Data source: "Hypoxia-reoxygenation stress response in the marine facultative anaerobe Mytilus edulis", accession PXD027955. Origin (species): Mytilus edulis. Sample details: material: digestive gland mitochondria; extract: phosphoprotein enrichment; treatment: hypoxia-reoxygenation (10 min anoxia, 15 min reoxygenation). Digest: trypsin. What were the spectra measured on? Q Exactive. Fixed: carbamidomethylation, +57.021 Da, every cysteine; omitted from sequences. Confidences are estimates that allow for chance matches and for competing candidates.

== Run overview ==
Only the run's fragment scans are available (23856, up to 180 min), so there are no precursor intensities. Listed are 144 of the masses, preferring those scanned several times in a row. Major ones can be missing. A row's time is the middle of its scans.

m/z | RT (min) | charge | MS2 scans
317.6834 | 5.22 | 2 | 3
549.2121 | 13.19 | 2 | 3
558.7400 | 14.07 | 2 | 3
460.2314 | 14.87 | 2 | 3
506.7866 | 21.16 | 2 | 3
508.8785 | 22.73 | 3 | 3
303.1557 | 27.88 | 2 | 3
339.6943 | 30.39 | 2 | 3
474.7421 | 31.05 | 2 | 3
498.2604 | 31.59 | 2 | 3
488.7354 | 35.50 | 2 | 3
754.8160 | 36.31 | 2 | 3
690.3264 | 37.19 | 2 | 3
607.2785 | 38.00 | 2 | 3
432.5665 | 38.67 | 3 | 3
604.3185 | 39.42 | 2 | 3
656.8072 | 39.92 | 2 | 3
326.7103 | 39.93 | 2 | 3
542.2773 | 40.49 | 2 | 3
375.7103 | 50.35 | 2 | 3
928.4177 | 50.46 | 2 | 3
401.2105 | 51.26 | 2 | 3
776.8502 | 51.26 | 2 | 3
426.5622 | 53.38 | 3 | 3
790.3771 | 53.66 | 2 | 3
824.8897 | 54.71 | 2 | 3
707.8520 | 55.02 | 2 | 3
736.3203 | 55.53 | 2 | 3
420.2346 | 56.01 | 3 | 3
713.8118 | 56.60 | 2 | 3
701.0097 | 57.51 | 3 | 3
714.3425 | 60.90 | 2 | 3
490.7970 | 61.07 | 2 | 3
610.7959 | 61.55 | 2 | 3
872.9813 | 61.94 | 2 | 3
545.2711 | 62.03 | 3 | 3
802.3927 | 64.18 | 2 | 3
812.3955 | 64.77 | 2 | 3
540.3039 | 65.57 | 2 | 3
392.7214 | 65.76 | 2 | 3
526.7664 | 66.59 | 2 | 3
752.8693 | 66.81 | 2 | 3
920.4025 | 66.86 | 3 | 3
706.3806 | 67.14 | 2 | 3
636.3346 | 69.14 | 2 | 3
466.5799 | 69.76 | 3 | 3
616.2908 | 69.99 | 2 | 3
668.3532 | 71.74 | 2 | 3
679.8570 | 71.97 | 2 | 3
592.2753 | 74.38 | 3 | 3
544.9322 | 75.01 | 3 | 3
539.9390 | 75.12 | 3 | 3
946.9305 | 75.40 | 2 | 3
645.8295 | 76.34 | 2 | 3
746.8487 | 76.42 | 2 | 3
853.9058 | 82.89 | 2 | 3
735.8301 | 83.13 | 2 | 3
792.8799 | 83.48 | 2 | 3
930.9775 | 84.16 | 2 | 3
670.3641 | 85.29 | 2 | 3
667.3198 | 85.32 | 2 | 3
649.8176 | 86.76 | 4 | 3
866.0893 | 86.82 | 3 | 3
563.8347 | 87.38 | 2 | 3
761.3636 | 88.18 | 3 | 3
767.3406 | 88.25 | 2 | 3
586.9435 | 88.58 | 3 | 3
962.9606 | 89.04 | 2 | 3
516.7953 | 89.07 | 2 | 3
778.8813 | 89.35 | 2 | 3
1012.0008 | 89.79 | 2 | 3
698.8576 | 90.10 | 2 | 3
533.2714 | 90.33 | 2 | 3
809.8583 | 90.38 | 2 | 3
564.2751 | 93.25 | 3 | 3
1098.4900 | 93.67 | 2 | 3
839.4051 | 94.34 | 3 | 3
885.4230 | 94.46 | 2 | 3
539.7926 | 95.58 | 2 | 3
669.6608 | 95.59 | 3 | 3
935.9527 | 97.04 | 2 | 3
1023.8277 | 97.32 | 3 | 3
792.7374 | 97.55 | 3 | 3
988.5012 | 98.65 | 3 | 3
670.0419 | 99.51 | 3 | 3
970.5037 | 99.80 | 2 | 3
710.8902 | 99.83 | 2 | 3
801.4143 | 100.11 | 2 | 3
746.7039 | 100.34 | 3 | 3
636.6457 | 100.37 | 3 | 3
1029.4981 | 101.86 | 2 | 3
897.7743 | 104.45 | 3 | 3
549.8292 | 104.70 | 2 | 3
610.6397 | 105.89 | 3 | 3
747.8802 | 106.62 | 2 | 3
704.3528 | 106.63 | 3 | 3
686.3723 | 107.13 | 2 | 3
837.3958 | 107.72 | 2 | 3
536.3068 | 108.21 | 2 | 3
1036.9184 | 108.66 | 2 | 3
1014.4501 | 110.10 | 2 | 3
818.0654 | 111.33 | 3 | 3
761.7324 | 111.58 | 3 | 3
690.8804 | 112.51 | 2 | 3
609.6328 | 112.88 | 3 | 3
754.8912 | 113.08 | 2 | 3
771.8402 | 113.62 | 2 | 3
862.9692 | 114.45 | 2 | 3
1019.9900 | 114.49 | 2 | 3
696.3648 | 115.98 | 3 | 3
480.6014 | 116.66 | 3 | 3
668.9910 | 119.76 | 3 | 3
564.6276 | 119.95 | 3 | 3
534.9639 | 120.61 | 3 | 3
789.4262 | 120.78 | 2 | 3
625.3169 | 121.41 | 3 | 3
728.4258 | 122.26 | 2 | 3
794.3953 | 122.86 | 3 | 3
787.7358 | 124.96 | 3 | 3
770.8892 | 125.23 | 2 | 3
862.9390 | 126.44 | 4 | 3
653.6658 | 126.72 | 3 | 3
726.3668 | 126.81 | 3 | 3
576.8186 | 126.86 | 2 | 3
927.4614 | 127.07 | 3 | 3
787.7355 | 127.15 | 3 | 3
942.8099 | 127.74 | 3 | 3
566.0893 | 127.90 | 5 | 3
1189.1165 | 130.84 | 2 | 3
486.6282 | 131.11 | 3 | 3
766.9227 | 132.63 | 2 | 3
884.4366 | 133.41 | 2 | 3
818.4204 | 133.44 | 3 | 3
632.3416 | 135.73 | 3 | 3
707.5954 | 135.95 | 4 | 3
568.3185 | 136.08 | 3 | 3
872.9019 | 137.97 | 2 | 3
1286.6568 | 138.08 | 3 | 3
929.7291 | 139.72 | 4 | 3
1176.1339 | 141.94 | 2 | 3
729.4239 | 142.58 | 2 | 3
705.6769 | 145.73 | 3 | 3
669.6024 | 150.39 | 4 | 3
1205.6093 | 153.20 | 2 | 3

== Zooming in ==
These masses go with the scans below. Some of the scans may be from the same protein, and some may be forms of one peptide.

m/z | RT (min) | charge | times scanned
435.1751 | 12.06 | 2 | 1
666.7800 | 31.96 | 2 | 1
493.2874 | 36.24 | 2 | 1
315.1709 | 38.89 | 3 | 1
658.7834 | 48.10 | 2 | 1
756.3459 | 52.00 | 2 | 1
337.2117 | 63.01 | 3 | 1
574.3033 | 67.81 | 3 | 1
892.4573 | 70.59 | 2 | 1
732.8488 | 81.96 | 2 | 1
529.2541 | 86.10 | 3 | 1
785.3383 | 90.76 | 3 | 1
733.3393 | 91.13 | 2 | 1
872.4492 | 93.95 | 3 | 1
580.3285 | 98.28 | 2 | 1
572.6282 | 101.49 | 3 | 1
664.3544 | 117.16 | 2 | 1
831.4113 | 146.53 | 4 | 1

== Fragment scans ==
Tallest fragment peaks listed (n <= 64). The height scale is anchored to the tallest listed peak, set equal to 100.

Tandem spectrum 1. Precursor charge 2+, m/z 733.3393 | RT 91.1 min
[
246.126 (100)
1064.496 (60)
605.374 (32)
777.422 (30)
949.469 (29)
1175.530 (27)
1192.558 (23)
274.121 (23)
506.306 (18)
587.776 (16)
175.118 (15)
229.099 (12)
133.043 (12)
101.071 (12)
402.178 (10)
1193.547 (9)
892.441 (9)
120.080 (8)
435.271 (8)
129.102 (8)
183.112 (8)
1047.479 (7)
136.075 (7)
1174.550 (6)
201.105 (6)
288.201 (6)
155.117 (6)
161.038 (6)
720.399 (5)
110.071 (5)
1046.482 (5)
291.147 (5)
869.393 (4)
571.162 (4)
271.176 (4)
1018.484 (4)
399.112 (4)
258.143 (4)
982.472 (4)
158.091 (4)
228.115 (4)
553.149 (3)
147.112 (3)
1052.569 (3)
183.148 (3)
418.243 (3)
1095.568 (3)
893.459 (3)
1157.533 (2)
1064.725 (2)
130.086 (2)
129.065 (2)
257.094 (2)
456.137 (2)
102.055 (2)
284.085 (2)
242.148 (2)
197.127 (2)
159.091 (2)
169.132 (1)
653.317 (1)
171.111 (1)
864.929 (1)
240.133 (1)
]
Likeliest peptide: CLQN[Deamidated]GDGDVAFLR, very strong, 99%
Source protein: MFI2 (MEDL_31881, A0A8S3SAT8)
Fragment assignments:
immonium Q: 101.071
immonium F: 120.080
a1: 133.043
y1-NH3: 158.091
int. VA: 171.111
y1: 175.118
int. LQ: 242.148
a2: 246.126
y2-NH3: 271.176
b2: 274.121
y2: 288.201
b3: 402.178
y3-NH3: 418.243
y3: 435.271
y4: 506.306
y11-H2O^2: 587.776
y5: 605.374
y12^2: 653.317
y6: 720.399
y7: 777.422
y8: 892.441
y9: 949.469
y10-H2O: 1046.482
y10: 1064.496
y11-H2O: 1174.550
y11-NH3: 1175.530
y11: 1192.558

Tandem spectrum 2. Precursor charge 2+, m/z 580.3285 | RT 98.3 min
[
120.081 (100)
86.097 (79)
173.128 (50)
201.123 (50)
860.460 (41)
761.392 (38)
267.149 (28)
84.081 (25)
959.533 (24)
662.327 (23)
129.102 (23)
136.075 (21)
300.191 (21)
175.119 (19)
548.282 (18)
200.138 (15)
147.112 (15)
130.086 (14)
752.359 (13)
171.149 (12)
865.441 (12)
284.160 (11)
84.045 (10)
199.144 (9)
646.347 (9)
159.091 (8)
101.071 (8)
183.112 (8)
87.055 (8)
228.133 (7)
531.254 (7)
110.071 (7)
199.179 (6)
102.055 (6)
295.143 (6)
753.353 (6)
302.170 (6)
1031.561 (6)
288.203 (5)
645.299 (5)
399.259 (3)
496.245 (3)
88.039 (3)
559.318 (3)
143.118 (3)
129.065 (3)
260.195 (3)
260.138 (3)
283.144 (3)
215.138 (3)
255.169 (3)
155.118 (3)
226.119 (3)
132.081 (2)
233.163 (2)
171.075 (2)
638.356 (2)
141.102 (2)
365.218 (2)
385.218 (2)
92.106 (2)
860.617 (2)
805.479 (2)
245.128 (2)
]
Likeliest peptide: SLVVVNPFER, very strong, 99%
Source protein: Inverted formin-2 (MEDL_12791, A0A8S3QS70)
Fragment assignments:
immonium E-H2O: 84.045
immonium L/I: 86.097
immonium N: 87.055
immonium E: 102.055
immonium F: 120.081
int. VV-CO: 171.149
a2: 173.128
y1: 175.119
b2-H2O: 183.112
int. VV: 199.144
b2: 201.123
int. PF: 245.128
b3: 300.191
b4: 399.259
y4-NH3: 531.254
y4: 548.282
y5-NH3: 645.299
y5: 662.327
y6: 761.392
y7: 860.460
y8: 959.533

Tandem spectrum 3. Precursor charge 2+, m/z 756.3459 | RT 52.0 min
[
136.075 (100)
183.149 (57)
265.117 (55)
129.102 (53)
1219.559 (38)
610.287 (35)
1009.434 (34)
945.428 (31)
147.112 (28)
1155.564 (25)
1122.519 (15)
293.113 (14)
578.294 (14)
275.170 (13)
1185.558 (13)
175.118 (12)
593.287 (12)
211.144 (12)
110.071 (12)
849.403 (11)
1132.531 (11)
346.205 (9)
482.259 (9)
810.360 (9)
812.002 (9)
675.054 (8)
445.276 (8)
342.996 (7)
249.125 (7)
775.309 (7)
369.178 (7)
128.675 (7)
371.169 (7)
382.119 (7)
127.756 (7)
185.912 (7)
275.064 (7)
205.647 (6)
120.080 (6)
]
Likeliest peptide: YEPLCEQM[Oxidation]VAQK, very strong, 99%
Source protein: DNAI1 (MEDL_55957, A0A8S3UJ48)
Fragment assignments:
y1-H2O: 129.102
immonium Y: 136.075
y1: 147.112
int. PL-CO: 183.149
int. PL: 211.144
a2: 265.117
y2: 275.170
b2: 293.113
y3: 346.205
int. PLC: 371.169
y4: 445.276
y10^2: 610.287
int. PLCEQM[Oxidation]: 775.309
y7: 849.403
y8: 1009.434
y9: 1122.519
y10: 1219.559

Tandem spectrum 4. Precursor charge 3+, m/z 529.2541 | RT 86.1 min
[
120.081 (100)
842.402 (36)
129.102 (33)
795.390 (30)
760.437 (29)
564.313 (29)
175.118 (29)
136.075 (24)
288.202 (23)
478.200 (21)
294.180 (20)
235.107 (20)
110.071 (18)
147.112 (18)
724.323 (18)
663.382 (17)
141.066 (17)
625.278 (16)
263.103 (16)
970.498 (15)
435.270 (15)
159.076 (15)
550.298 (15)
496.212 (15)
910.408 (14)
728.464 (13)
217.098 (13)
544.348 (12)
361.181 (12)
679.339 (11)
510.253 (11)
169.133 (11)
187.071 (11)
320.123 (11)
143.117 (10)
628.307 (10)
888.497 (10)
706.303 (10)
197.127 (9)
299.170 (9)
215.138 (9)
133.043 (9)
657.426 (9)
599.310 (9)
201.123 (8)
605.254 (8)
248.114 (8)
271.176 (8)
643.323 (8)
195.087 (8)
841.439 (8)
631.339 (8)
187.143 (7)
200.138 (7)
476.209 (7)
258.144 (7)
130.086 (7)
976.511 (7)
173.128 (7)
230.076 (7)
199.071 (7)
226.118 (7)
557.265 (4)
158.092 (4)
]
Likeliest peptide: GEDNSLKYEDFIR, very strong, 99%
Source protein: Sulfhydryl light chain (MEDL_67701, A0A8S3VJB0)
Fragment assignments:
immonium F: 120.081
immonium Y: 136.075
y1-NH3: 158.092
a2: 159.076
y1: 175.118
b2: 187.071
y2-NH3: 271.176
y2: 288.202
y3: 435.270
y4: 550.298
y5: 679.339
y6: 842.402
y7: 970.498

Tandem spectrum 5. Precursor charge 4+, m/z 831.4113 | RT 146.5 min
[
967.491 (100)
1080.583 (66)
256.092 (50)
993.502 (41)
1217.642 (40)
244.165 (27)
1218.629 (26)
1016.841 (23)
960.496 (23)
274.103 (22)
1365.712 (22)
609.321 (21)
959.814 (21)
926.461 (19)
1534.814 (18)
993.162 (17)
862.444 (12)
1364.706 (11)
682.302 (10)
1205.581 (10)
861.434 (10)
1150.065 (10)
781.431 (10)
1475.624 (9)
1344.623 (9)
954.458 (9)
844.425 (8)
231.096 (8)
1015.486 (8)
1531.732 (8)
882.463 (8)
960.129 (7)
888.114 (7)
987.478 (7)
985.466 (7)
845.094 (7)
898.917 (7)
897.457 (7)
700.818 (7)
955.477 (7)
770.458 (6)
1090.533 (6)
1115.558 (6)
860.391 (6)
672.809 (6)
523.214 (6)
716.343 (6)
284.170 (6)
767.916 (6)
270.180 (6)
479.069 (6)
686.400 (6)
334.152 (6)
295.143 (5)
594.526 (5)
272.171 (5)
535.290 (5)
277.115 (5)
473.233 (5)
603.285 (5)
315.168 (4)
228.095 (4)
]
Likeliest peptide: DSAATTDEERQNLQEVGLFHLGEFVNVFR via the M+1 peak, strong, 90%
Source protein: DDB1 (MEDL_36948, A0A8S3SVY9)
Fragment assignments:
b3-H2O: 256.092
int. VGL: 270.180
b3: 274.103
int. EF: 277.115
y4: 535.290
y10^2: 609.321
y13^2: 767.916
y6: 781.431
y8: 967.491
y25^3: 993.162
y25^3 13C: 993.502
y26^3: 1016.841
y9: 1080.583
y10: 1217.642
b24^2: 1344.623
y11: 1364.706
y11 13C: 1365.712
y13: 1534.814

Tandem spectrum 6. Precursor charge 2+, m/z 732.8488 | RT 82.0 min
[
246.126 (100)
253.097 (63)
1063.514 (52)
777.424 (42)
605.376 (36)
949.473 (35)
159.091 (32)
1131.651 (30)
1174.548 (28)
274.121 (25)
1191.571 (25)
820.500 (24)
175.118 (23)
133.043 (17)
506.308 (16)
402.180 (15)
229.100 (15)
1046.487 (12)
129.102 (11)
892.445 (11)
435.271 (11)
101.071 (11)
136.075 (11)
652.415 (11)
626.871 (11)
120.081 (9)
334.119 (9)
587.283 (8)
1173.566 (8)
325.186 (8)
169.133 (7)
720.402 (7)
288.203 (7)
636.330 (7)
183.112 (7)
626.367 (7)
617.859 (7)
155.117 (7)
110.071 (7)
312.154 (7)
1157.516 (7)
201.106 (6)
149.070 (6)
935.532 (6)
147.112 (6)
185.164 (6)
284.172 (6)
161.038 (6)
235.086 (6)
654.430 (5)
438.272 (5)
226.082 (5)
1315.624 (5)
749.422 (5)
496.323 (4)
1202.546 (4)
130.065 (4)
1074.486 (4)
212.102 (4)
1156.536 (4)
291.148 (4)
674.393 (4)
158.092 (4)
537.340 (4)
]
Relative to scan 1, this peptide measures about 0.98 Da lighter. Recurring here: scan 1's y2, y3, y4, y5, y6, y7, y8 and y9. Moved by the same mass: scan 1's y10 to 1063.514, y11 to 1191.571.
Likeliest peptide: CLQNGDGDVAFLR, very strong, 99%
Source protein: MFI2 (MEDL_31881, A0A8S3SAT8)
Fragment assignments:
immonium Q: 101.071
immonium F: 120.081
a1: 133.043
y1-NH3: 158.092
y1: 175.118
a2: 246.126
b2: 274.121
y2: 288.203
b3: 402.180
y3: 435.271
y4: 506.308
y11-H2O^2: 587.283
y5: 605.376
y6: 720.402
y7: 777.424
y8: 892.445
y9: 949.473
y10-NH3: 1046.487
y10: 1063.514
y11-H2O: 1173.566
y11-NH3: 1174.548
y11: 1191.571

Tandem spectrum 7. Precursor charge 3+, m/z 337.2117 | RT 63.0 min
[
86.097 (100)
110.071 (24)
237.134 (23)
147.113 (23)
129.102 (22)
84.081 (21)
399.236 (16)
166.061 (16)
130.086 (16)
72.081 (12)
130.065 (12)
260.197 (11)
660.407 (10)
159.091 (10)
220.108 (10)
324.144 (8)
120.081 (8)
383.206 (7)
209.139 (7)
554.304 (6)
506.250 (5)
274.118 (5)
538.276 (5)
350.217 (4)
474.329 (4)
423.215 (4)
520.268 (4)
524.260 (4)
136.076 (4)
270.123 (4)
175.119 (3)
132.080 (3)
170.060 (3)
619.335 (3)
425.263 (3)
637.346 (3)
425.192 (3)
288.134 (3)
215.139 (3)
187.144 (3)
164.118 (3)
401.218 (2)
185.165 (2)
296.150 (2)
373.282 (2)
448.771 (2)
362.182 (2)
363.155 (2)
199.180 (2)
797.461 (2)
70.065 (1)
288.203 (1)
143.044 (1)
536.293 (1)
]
Likeliest peptide: IVHWTIIK, very strong, 99%
Source protein: DNAI1 (MEDL_55957, A0A8S3UJ48)
Fragment assignments:
immonium V: 72.081
immonium K-NH3: 84.081
immonium L/I: 86.097
immonium H: 110.071
y1-H2O: 129.102
y1-NH3: 130.086
y1: 147.113
immonium W: 159.091
a2: 185.165
y3^2: 187.144
int. VH-CO: 209.139
int. TI: 215.139
int. VH: 237.134
y2: 260.197
int. WT-H2O: 270.123
int. WT: 288.134
int. HW-CO: 296.150
int. HW: 324.144
b3: 350.217
y3: 373.282
int. WTI-H2O: 383.206
y6^2: 399.236
int. WTI: 401.218
int. VHW: 423.215
int. HWT: 425.192
y7^2: 448.771
y4: 474.329
int. VHWT: 524.260
b4: 536.293
int. HWTI: 538.276
b5-H2O: 619.335
b5: 637.346
y5: 660.407
y6: 797.461

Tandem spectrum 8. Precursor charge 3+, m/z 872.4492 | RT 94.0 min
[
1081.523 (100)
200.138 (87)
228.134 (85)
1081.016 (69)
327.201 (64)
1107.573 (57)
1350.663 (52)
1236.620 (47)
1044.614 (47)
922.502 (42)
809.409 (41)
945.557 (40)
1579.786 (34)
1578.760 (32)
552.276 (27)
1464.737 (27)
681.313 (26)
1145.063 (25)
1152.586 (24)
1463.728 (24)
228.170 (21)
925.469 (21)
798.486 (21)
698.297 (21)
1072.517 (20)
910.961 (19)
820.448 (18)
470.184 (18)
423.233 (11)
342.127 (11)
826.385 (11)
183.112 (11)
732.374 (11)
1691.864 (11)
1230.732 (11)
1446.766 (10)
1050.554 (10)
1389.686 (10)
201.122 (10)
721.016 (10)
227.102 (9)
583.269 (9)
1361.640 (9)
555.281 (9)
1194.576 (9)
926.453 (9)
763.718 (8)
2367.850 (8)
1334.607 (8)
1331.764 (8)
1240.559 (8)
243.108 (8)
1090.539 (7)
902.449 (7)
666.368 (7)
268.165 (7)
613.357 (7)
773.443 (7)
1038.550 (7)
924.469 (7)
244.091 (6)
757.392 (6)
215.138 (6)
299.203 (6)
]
Likeliest peptide: NLVKPEDQLDLNEGQLKEEFTR, very strong, 99%
Source protein: DNAI1 (MEDL_55957, A0A8S3UJ48)
Fragment assignments:
a2: 200.138
int. PE: 227.102
b2: 228.134
int. VK: 228.170
int. DQ: 244.091
b5-NH3^2: 268.165
a3: 299.203
b3: 327.201
int. PED: 342.127
y3: 423.233
int. PEDQ: 470.184
y4: 552.276
int. PEDQL: 583.269
y5: 681.313
int. PEDQLD: 698.297
y12^2: 732.374
y19^3: 763.718
y6: 809.409
y7: 922.502
b8: 924.469
y8: 1050.554
y18-NH3^2: 1072.517
y18^2: 1081.016
y18^2 13C: 1081.523
y9-NH3: 1090.539
y9: 1107.573
y19^2: 1145.063
b10: 1152.586
y10: 1236.620
y11: 1350.663
y12: 1463.728
y12 13C: 1464.737
y13: 1578.760
y14: 1691.864

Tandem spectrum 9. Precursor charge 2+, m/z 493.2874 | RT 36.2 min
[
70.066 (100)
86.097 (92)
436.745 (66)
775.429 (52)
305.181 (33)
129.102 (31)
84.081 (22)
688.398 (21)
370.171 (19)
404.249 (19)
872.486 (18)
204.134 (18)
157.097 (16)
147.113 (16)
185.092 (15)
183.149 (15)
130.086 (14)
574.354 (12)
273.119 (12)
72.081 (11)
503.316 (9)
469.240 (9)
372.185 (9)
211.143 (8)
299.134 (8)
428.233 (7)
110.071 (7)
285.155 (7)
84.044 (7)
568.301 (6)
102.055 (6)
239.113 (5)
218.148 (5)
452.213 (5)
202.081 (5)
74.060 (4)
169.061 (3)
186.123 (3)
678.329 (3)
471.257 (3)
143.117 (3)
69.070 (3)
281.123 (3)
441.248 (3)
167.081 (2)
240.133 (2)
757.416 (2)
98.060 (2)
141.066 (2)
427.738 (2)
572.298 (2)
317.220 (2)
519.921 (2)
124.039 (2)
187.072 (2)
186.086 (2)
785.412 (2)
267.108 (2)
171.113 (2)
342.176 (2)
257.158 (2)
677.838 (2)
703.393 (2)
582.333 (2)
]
Likeliest peptide: LPSNAVVTGK, very strong, 99%
Source protein: MFI2 (MEDL_31881, A0A8S3SAT8)
Fragment assignments:
immonium P: 70.066
immonium V: 72.081
immonium T: 74.060
immonium K-NH3: 84.081
immonium L/I: 86.097
y1-H2O: 129.102
y1-NH3: 130.086
int. AV-CO: 143.117
y1: 147.113
int. PS-CO: 157.097
int. PS-H2O: 167.081
int. AV: 171.113
a2: 183.149
int. PS: 185.092
int. NA: 186.086
y2-H2O: 186.123
int. SN: 202.081
y2: 204.134
b2: 211.143
int. SNA: 273.119
int. PSN-H2O: 281.123
int. NAV: 285.155
int. PSN: 299.134
y3: 305.181
int. PSNA: 370.171
int. SNAV: 372.185
y4: 404.249
y9-H2O^2: 427.738
y9-NH3^2: 428.233
y9^2: 436.745
int. PSNAV: 469.240
y5: 503.316
y6: 574.354
y7: 688.398
y8-H2O: 757.416
y8: 775.429
y9: 872.486

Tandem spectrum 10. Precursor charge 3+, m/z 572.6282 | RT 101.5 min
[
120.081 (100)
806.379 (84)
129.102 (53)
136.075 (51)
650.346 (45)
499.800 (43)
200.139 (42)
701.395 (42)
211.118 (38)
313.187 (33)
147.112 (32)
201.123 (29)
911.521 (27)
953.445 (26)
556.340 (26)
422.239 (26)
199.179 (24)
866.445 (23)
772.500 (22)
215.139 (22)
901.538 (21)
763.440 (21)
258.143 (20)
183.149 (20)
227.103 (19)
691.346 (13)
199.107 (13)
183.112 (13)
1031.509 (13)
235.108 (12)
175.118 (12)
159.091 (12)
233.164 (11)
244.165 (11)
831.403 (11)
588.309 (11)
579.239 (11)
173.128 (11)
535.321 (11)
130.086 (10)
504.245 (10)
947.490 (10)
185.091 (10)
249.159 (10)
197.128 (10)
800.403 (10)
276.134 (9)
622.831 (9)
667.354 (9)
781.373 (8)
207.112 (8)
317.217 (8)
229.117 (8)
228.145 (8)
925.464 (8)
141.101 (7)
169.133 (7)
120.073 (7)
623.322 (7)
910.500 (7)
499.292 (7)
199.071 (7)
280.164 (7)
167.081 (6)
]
Likeliest peptide: ARPPPGDDFIDIFQK, very strong, 99%
Source protein: EPS8 (MEDL_2286, A0A8S3PSI6)
Fragment assignments:
immonium F: 120.081
y1-H2O: 129.102
y1-NH3: 130.086
y1: 147.112
b2-NH3: 211.118
b2: 228.145
y2-NH3: 258.143
y3: 422.239
int. DIFQ: 504.245
y4: 535.321
int. PPPGDD: 579.239
y5: 650.346
b7: 691.346
y6: 763.440
b8: 806.379
y7: 910.500
b9: 953.445

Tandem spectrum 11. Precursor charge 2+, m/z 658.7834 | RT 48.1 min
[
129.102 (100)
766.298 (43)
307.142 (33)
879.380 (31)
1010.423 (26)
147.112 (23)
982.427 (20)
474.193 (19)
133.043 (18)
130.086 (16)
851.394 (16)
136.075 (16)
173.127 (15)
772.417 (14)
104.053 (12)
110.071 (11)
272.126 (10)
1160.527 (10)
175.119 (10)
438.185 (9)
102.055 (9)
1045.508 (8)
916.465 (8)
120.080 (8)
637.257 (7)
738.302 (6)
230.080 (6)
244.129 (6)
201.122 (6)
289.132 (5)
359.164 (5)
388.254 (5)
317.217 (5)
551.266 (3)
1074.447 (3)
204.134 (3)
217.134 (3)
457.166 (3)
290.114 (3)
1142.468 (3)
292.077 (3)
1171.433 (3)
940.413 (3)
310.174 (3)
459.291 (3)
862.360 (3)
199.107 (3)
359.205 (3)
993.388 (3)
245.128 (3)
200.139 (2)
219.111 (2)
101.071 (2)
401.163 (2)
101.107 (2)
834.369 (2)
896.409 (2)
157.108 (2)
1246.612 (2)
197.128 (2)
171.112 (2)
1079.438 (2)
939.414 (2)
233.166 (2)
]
Likeliest peptide: RSDDYELMCK, very strong, 99%
Source protein: MFI2 (MEDL_31881, A0A8S3SAT8)
Fragment assignments:
immonium K: 101.107
immonium E: 102.055
immonium M: 104.053
y1-H2O: 129.102
y1-NH3: 130.086
immonium C(cam): 133.043
immonium Y: 136.075
y1: 147.112
y2-H2O: 289.132
y2-NH3: 290.114
int. MC: 292.077
y2: 307.142
b3: 359.164
y3: 438.185
b4-NH3: 457.166
b4: 474.193
y4: 551.266
b5: 637.257
a6: 738.302
b6: 766.298
b7-NH3: 862.360
b7: 879.380
a8: 982.427
b8-NH3: 993.388
b8: 1010.423

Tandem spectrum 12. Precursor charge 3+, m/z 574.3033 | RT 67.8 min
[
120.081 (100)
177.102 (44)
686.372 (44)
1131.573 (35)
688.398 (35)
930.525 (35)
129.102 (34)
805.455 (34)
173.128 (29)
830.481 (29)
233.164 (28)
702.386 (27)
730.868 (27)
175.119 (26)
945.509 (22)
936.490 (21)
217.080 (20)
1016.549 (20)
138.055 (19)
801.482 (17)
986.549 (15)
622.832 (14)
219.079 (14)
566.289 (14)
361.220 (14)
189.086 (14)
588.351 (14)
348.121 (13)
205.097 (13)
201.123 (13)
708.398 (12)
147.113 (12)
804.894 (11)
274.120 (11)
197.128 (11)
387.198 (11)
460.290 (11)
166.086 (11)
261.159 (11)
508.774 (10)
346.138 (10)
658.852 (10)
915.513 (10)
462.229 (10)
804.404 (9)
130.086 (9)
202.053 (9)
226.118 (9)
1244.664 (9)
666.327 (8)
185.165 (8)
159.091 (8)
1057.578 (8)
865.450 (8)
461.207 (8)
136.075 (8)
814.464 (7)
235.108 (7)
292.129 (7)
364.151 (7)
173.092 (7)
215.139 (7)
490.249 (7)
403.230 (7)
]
Likeliest peptide: IFSEIDADKNQVVSR, very strong, 99%
Source protein: Sulfhydryl light chain (MEDL_67701, A0A8S3VJB0)
Fragment assignments:
immonium F: 120.081
y1: 175.119
a2: 233.164
b2: 261.159
int. FSE-H2O: 346.138
y3: 361.220
int. FSE: 364.151
y4: 460.290
y9^2: 508.774
y10^2: 566.289
y5: 588.351
y11^2: 622.832
y6: 702.386
y13^2: 730.868
y14^2: 804.404
y7: 830.481
y8: 945.509
y9: 1016.549
y10: 1131.573
y11: 1244.664

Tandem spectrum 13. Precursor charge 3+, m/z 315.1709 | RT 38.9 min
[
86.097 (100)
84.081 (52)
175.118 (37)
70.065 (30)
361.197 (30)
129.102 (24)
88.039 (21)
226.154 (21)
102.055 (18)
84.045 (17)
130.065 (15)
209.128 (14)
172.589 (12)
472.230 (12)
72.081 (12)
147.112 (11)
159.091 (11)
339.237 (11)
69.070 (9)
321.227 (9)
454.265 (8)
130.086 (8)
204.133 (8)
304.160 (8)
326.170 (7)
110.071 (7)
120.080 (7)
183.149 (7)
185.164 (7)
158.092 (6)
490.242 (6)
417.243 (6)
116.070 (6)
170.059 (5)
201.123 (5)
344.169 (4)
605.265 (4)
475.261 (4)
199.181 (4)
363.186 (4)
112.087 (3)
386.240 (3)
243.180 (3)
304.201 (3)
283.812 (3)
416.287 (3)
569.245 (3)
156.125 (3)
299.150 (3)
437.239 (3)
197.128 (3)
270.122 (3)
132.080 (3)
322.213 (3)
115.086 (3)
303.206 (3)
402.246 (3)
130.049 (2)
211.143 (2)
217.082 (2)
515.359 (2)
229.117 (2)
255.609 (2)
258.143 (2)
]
Likeliest peptide: KPIDEWR, very strong, 99%
Source protein: MFI2 (MEDL_31881, A0A8S3SAT8)
Fragment assignments:
immonium P: 70.065
immonium E-H2O: 84.045
immonium K-NH3: 84.081
immonium L/I: 86.097
immonium D: 88.039
immonium E: 102.055
immonium R-NH3: 112.087
y1-NH3: 158.092
immonium W: 159.091
y2-NH3^2: 172.589
y1: 175.118
int. PI-CO: 183.149
int. ID-CO: 201.123
b2-NH3: 209.128
int. PI: 211.143
b2: 226.154
int. ID: 229.117
b3-H2O: 321.227
b3-NH3: 322.213
int. PID: 326.170
b3: 339.237
y2-NH3: 344.169
y2: 361.197
b4-NH3: 437.239
b4: 454.265
y3-H2O: 472.230
y3: 490.242
y4: 605.265

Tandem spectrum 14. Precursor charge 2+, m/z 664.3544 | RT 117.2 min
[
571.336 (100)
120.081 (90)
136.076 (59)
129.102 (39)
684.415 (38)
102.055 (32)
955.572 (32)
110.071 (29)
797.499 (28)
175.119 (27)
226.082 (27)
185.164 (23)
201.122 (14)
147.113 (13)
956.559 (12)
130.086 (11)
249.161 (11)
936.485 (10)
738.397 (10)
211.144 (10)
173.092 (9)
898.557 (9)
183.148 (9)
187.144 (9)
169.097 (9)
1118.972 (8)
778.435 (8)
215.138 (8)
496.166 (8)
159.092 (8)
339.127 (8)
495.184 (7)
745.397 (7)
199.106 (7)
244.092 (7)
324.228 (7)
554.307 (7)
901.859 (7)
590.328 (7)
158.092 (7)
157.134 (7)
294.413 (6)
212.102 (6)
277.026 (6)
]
Likeliest peptide: ENEGTLLPLWR, very strong, 99%
Source protein: DNAI1 (MEDL_55957, A0A8S3UJ48)
Fragment assignments:
a1: 102.055
y1-NH3: 158.092
immonium W: 159.092
y1: 175.119
int. LP-CO: 183.148
int. TL-CO: 187.144
int. LP: 211.144
int. TL: 215.138
b2-H2O: 226.082
b2: 244.092
int. LLP: 324.228
y4-NH3: 554.307
y4: 571.336
y5: 684.415
y6: 797.499
y7: 898.557
y8: 955.572

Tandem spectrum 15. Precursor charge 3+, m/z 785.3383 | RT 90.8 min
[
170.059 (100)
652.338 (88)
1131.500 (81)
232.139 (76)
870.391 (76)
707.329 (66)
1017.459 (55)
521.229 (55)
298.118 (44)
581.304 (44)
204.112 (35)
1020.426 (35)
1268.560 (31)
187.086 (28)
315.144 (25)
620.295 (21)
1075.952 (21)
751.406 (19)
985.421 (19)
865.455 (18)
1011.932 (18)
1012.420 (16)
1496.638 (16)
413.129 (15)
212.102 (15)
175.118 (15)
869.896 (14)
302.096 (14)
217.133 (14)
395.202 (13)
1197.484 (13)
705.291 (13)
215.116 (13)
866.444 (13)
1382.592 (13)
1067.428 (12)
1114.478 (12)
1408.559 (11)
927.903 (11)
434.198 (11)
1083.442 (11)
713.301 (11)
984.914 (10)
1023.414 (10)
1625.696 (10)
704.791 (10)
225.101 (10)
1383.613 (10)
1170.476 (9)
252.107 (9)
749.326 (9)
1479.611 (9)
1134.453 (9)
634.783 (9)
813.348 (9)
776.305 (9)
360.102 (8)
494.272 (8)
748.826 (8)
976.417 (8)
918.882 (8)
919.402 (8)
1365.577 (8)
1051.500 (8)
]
Likeliest peptide: WQADDLENNHNFYSVSSDGR, very strong, 99%
Source protein: DNAI1 (MEDL_55957, A0A8S3UJ48)
Fragment assignments:
y1: 175.118
y2: 232.139
int. NH: 252.107
b2-NH3: 298.118
int. ADD: 302.096
b2: 315.144
y4: 434.198
y5: 521.229
y6: 620.295
y11^2: 634.783
y7: 707.329
y13^2: 748.826
y13^2 13C: 749.326
y14^2: 813.348
y15^2: 869.896
y8: 870.391
y16-NH3^2: 918.882
y17^2: 984.914
y17^2 13C: 985.421
y9: 1017.459
y18^2: 1020.426
y19-NH3^2: 1075.952
y10-NH3: 1114.478
y10: 1131.500
y11: 1268.560
y12-NH3: 1365.577
y12: 1382.592
y13-NH3: 1479.611
y13: 1496.638
y14: 1625.696

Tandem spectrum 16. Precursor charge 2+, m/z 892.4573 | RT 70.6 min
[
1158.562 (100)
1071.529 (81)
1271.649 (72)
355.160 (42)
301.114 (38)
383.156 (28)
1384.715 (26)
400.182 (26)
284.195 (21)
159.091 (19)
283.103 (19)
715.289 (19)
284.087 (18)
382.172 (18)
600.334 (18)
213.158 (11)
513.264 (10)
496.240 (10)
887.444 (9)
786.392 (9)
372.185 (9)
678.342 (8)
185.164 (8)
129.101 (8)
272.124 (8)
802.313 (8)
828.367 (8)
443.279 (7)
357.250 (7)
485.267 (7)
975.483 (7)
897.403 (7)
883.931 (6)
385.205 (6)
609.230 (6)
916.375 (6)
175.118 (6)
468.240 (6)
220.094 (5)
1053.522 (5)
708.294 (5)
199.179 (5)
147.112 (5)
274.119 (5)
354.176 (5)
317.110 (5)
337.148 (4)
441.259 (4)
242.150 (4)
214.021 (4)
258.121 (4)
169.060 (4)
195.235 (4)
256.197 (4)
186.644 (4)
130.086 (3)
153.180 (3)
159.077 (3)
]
Likeliest peptide: QGDVIISPSTGENEPIK, very strong, 99%
Source protein: Inverted formin-2 (MEDL_12791, A0A8S3QS70)
Fragment assignments:
y1-H2O: 129.101
y1-NH3: 130.086
y1: 147.112
int. TG: 159.077
b2-NH3: 169.060
int. VI-CO: 185.164
int. VI: 213.158
int. GDV: 272.124
b3-H2O: 283.103
b3-NH3: 284.087
b3: 301.114
y3: 357.250
a4: 372.185
b4-H2O: 382.172
b4-NH3: 383.156
int. GDVI: 385.205
b4: 400.182
b5-NH3: 496.240
b5: 513.264
y5: 600.334
y7: 786.392
precursor-NH3^2: 883.931
y8: 887.444
y10-H2O: 1053.522
y10: 1071.529
y11: 1158.562
y12: 1271.649
y13: 1384.715

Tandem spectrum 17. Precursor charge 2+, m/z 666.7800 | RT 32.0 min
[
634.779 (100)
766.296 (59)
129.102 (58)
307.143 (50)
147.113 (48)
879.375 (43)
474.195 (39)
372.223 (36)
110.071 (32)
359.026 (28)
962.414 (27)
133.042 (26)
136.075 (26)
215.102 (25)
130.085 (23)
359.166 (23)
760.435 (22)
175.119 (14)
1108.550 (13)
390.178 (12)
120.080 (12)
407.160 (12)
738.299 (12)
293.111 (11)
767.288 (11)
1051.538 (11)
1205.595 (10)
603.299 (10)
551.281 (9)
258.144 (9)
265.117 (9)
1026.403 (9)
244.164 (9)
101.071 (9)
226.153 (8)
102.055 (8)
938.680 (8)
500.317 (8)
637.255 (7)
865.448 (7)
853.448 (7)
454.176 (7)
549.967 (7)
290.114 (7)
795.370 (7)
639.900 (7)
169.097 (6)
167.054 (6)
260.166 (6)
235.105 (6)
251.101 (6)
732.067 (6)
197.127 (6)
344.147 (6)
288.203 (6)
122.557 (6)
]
Against scan 11, this peptide measures about 15.99 Da heavier. Recurring here: that scan's b3, b4, b5, b6, b7, y1 and y2. Shifted by that mass: that scan's b8 to 1026.403, y3 to 454.176.
Likeliest peptide: RSDDYELM[Oxidation]CK, very strong, 99%
Source protein: MFI2 (MEDL_31881, A0A8S3SAT8)
Fragment assignments:
immonium E: 102.055
y1-H2O: 129.102
y1-NH3: 130.085
immonium C(cam): 133.042
immonium Y: 136.075
y1: 147.113
y2-NH3: 290.114
y2: 307.143
b3: 359.166
y3-CH4SO: 390.178
y3: 454.176
b4: 474.195
precursor-CH4SO^2: 634.779
b5: 637.255
a6: 738.299
b6: 766.296
y6-CH4SO: 795.370
b7: 879.375
b8-CH4SO: 962.414
b8: 1026.403

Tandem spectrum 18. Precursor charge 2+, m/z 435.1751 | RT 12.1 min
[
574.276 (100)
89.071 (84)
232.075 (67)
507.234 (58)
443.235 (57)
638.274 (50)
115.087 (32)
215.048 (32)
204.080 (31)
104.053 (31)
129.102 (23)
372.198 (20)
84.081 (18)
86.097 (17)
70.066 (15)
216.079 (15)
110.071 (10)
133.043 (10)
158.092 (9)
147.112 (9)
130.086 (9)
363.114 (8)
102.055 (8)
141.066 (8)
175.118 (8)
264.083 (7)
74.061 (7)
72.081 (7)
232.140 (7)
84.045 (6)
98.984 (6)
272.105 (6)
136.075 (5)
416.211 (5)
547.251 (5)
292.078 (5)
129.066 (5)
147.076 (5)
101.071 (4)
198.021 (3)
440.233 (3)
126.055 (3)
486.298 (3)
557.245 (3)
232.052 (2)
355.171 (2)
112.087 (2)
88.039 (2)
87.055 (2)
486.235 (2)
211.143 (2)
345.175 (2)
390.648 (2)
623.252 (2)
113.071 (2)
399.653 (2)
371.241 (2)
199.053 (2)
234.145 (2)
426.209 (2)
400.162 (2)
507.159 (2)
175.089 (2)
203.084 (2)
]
Likeliest peptide: ACMAGM[Oxidation]GR, very strong, 98%
Source protein: MFI2 (MEDL_31881, A0A8S3SAT8)
Fragment assignments:
immonium M: 104.053
immonium R-NH3: 112.087
immonium C(cam): 133.043
y1-NH3: 158.092
y1: 175.118
a2: 204.080
b2: 232.075
y2: 232.140
b3: 363.114
y4-CH4SO: 372.198
y7^2: 399.653
y5-CH4SO: 443.235
y5: 507.234
y6-CH4SO: 574.276
y6: 638.274

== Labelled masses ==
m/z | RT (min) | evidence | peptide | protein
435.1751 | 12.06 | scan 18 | ACMAGM[Oxidation]GR | MFI2 (A0A8S3SAT8)
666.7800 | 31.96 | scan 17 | RSDDYELM[Oxidation]CK | MFI2 (A0A8S3SAT8)
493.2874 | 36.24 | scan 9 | LPSNAVVTGK | MFI2 (A0A8S3SAT8)
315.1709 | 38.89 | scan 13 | KPIDEWR | MFI2 (A0A8S3SAT8)
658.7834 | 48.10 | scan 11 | RSDDYELMCK | MFI2 (A0A8S3SAT8)
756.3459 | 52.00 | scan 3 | YEPLCEQM[Oxidation]VAQK | DNAI1 (A0A8S3UJ48)
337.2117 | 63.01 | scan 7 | IVHWTIIK | DNAI1 (A0A8S3UJ48)
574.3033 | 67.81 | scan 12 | IFSEIDADKNQVVSR | Sulfhydryl light chain (A0A8S3VJB0)
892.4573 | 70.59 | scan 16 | QGDVIISPSTGENEPIK | Inverted formin-2 (A0A8S3QS70)
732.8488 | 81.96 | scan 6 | CLQNGDGDVAFLR | MFI2 (A0A8S3SAT8)
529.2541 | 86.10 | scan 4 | GEDNSLKYEDFIR | Sulfhydryl light chain (A0A8S3VJB0)
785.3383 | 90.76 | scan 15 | WQADDLENNHNFYSVSSDGR | DNAI1 (A0A8S3UJ48)
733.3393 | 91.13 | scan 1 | CLQN[Deamidated]GDGDVAFLR | MFI2 (A0A8S3SAT8)
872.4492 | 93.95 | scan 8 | NLVKPEDQLDLNEGQLKEEFTR | DNAI1 (A0A8S3UJ48)
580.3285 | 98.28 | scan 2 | SLVVVNPFER | Inverted formin-2 (A0A8S3QS70)
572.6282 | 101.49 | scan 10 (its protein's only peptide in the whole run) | ARPPPGDDFIDIFQK | EPS8 (A0A8S3PSI6) (rests on one peptide)
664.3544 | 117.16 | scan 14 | ENEGTLLPLWR | DNAI1 (A0A8S3UJ48)
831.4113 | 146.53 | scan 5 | DSAATTDEERQNLQEVGLFHLGEFVNVFR via the M+1 peak | DDB1 (A0A8S3SVY9)

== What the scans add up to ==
- Scans 1, 6, 9, 11, 13, 17 and 18: 5 peptides of MFI2 (MEDL_31881, A0A8S3SAT8). These scans cover residues 141-153, 395-402, 518-527, 532-538 and 545-554 of its 627 residues.
- Scans 2 and 16: 2 peptides of Inverted formin-2 (MEDL_12791, A0A8S3QS70). These scans cover residues 350-359 and 383-399 of its 974 residues.
- Scans 3, 7, 8, 14 and 15: 5 peptides of DNAI1 (MEDL_55957, A0A8S3UJ48). These scans cover residues 66-87, 326-336, 450-477 and 642-653 of its 731 residues.
- Scans 4 and 12: 2 peptides of Sulfhydryl light chain (MEDL_67701, A0A8S3VJB0). These scans cover residues 54-68 and 205-217 of its 223 residues.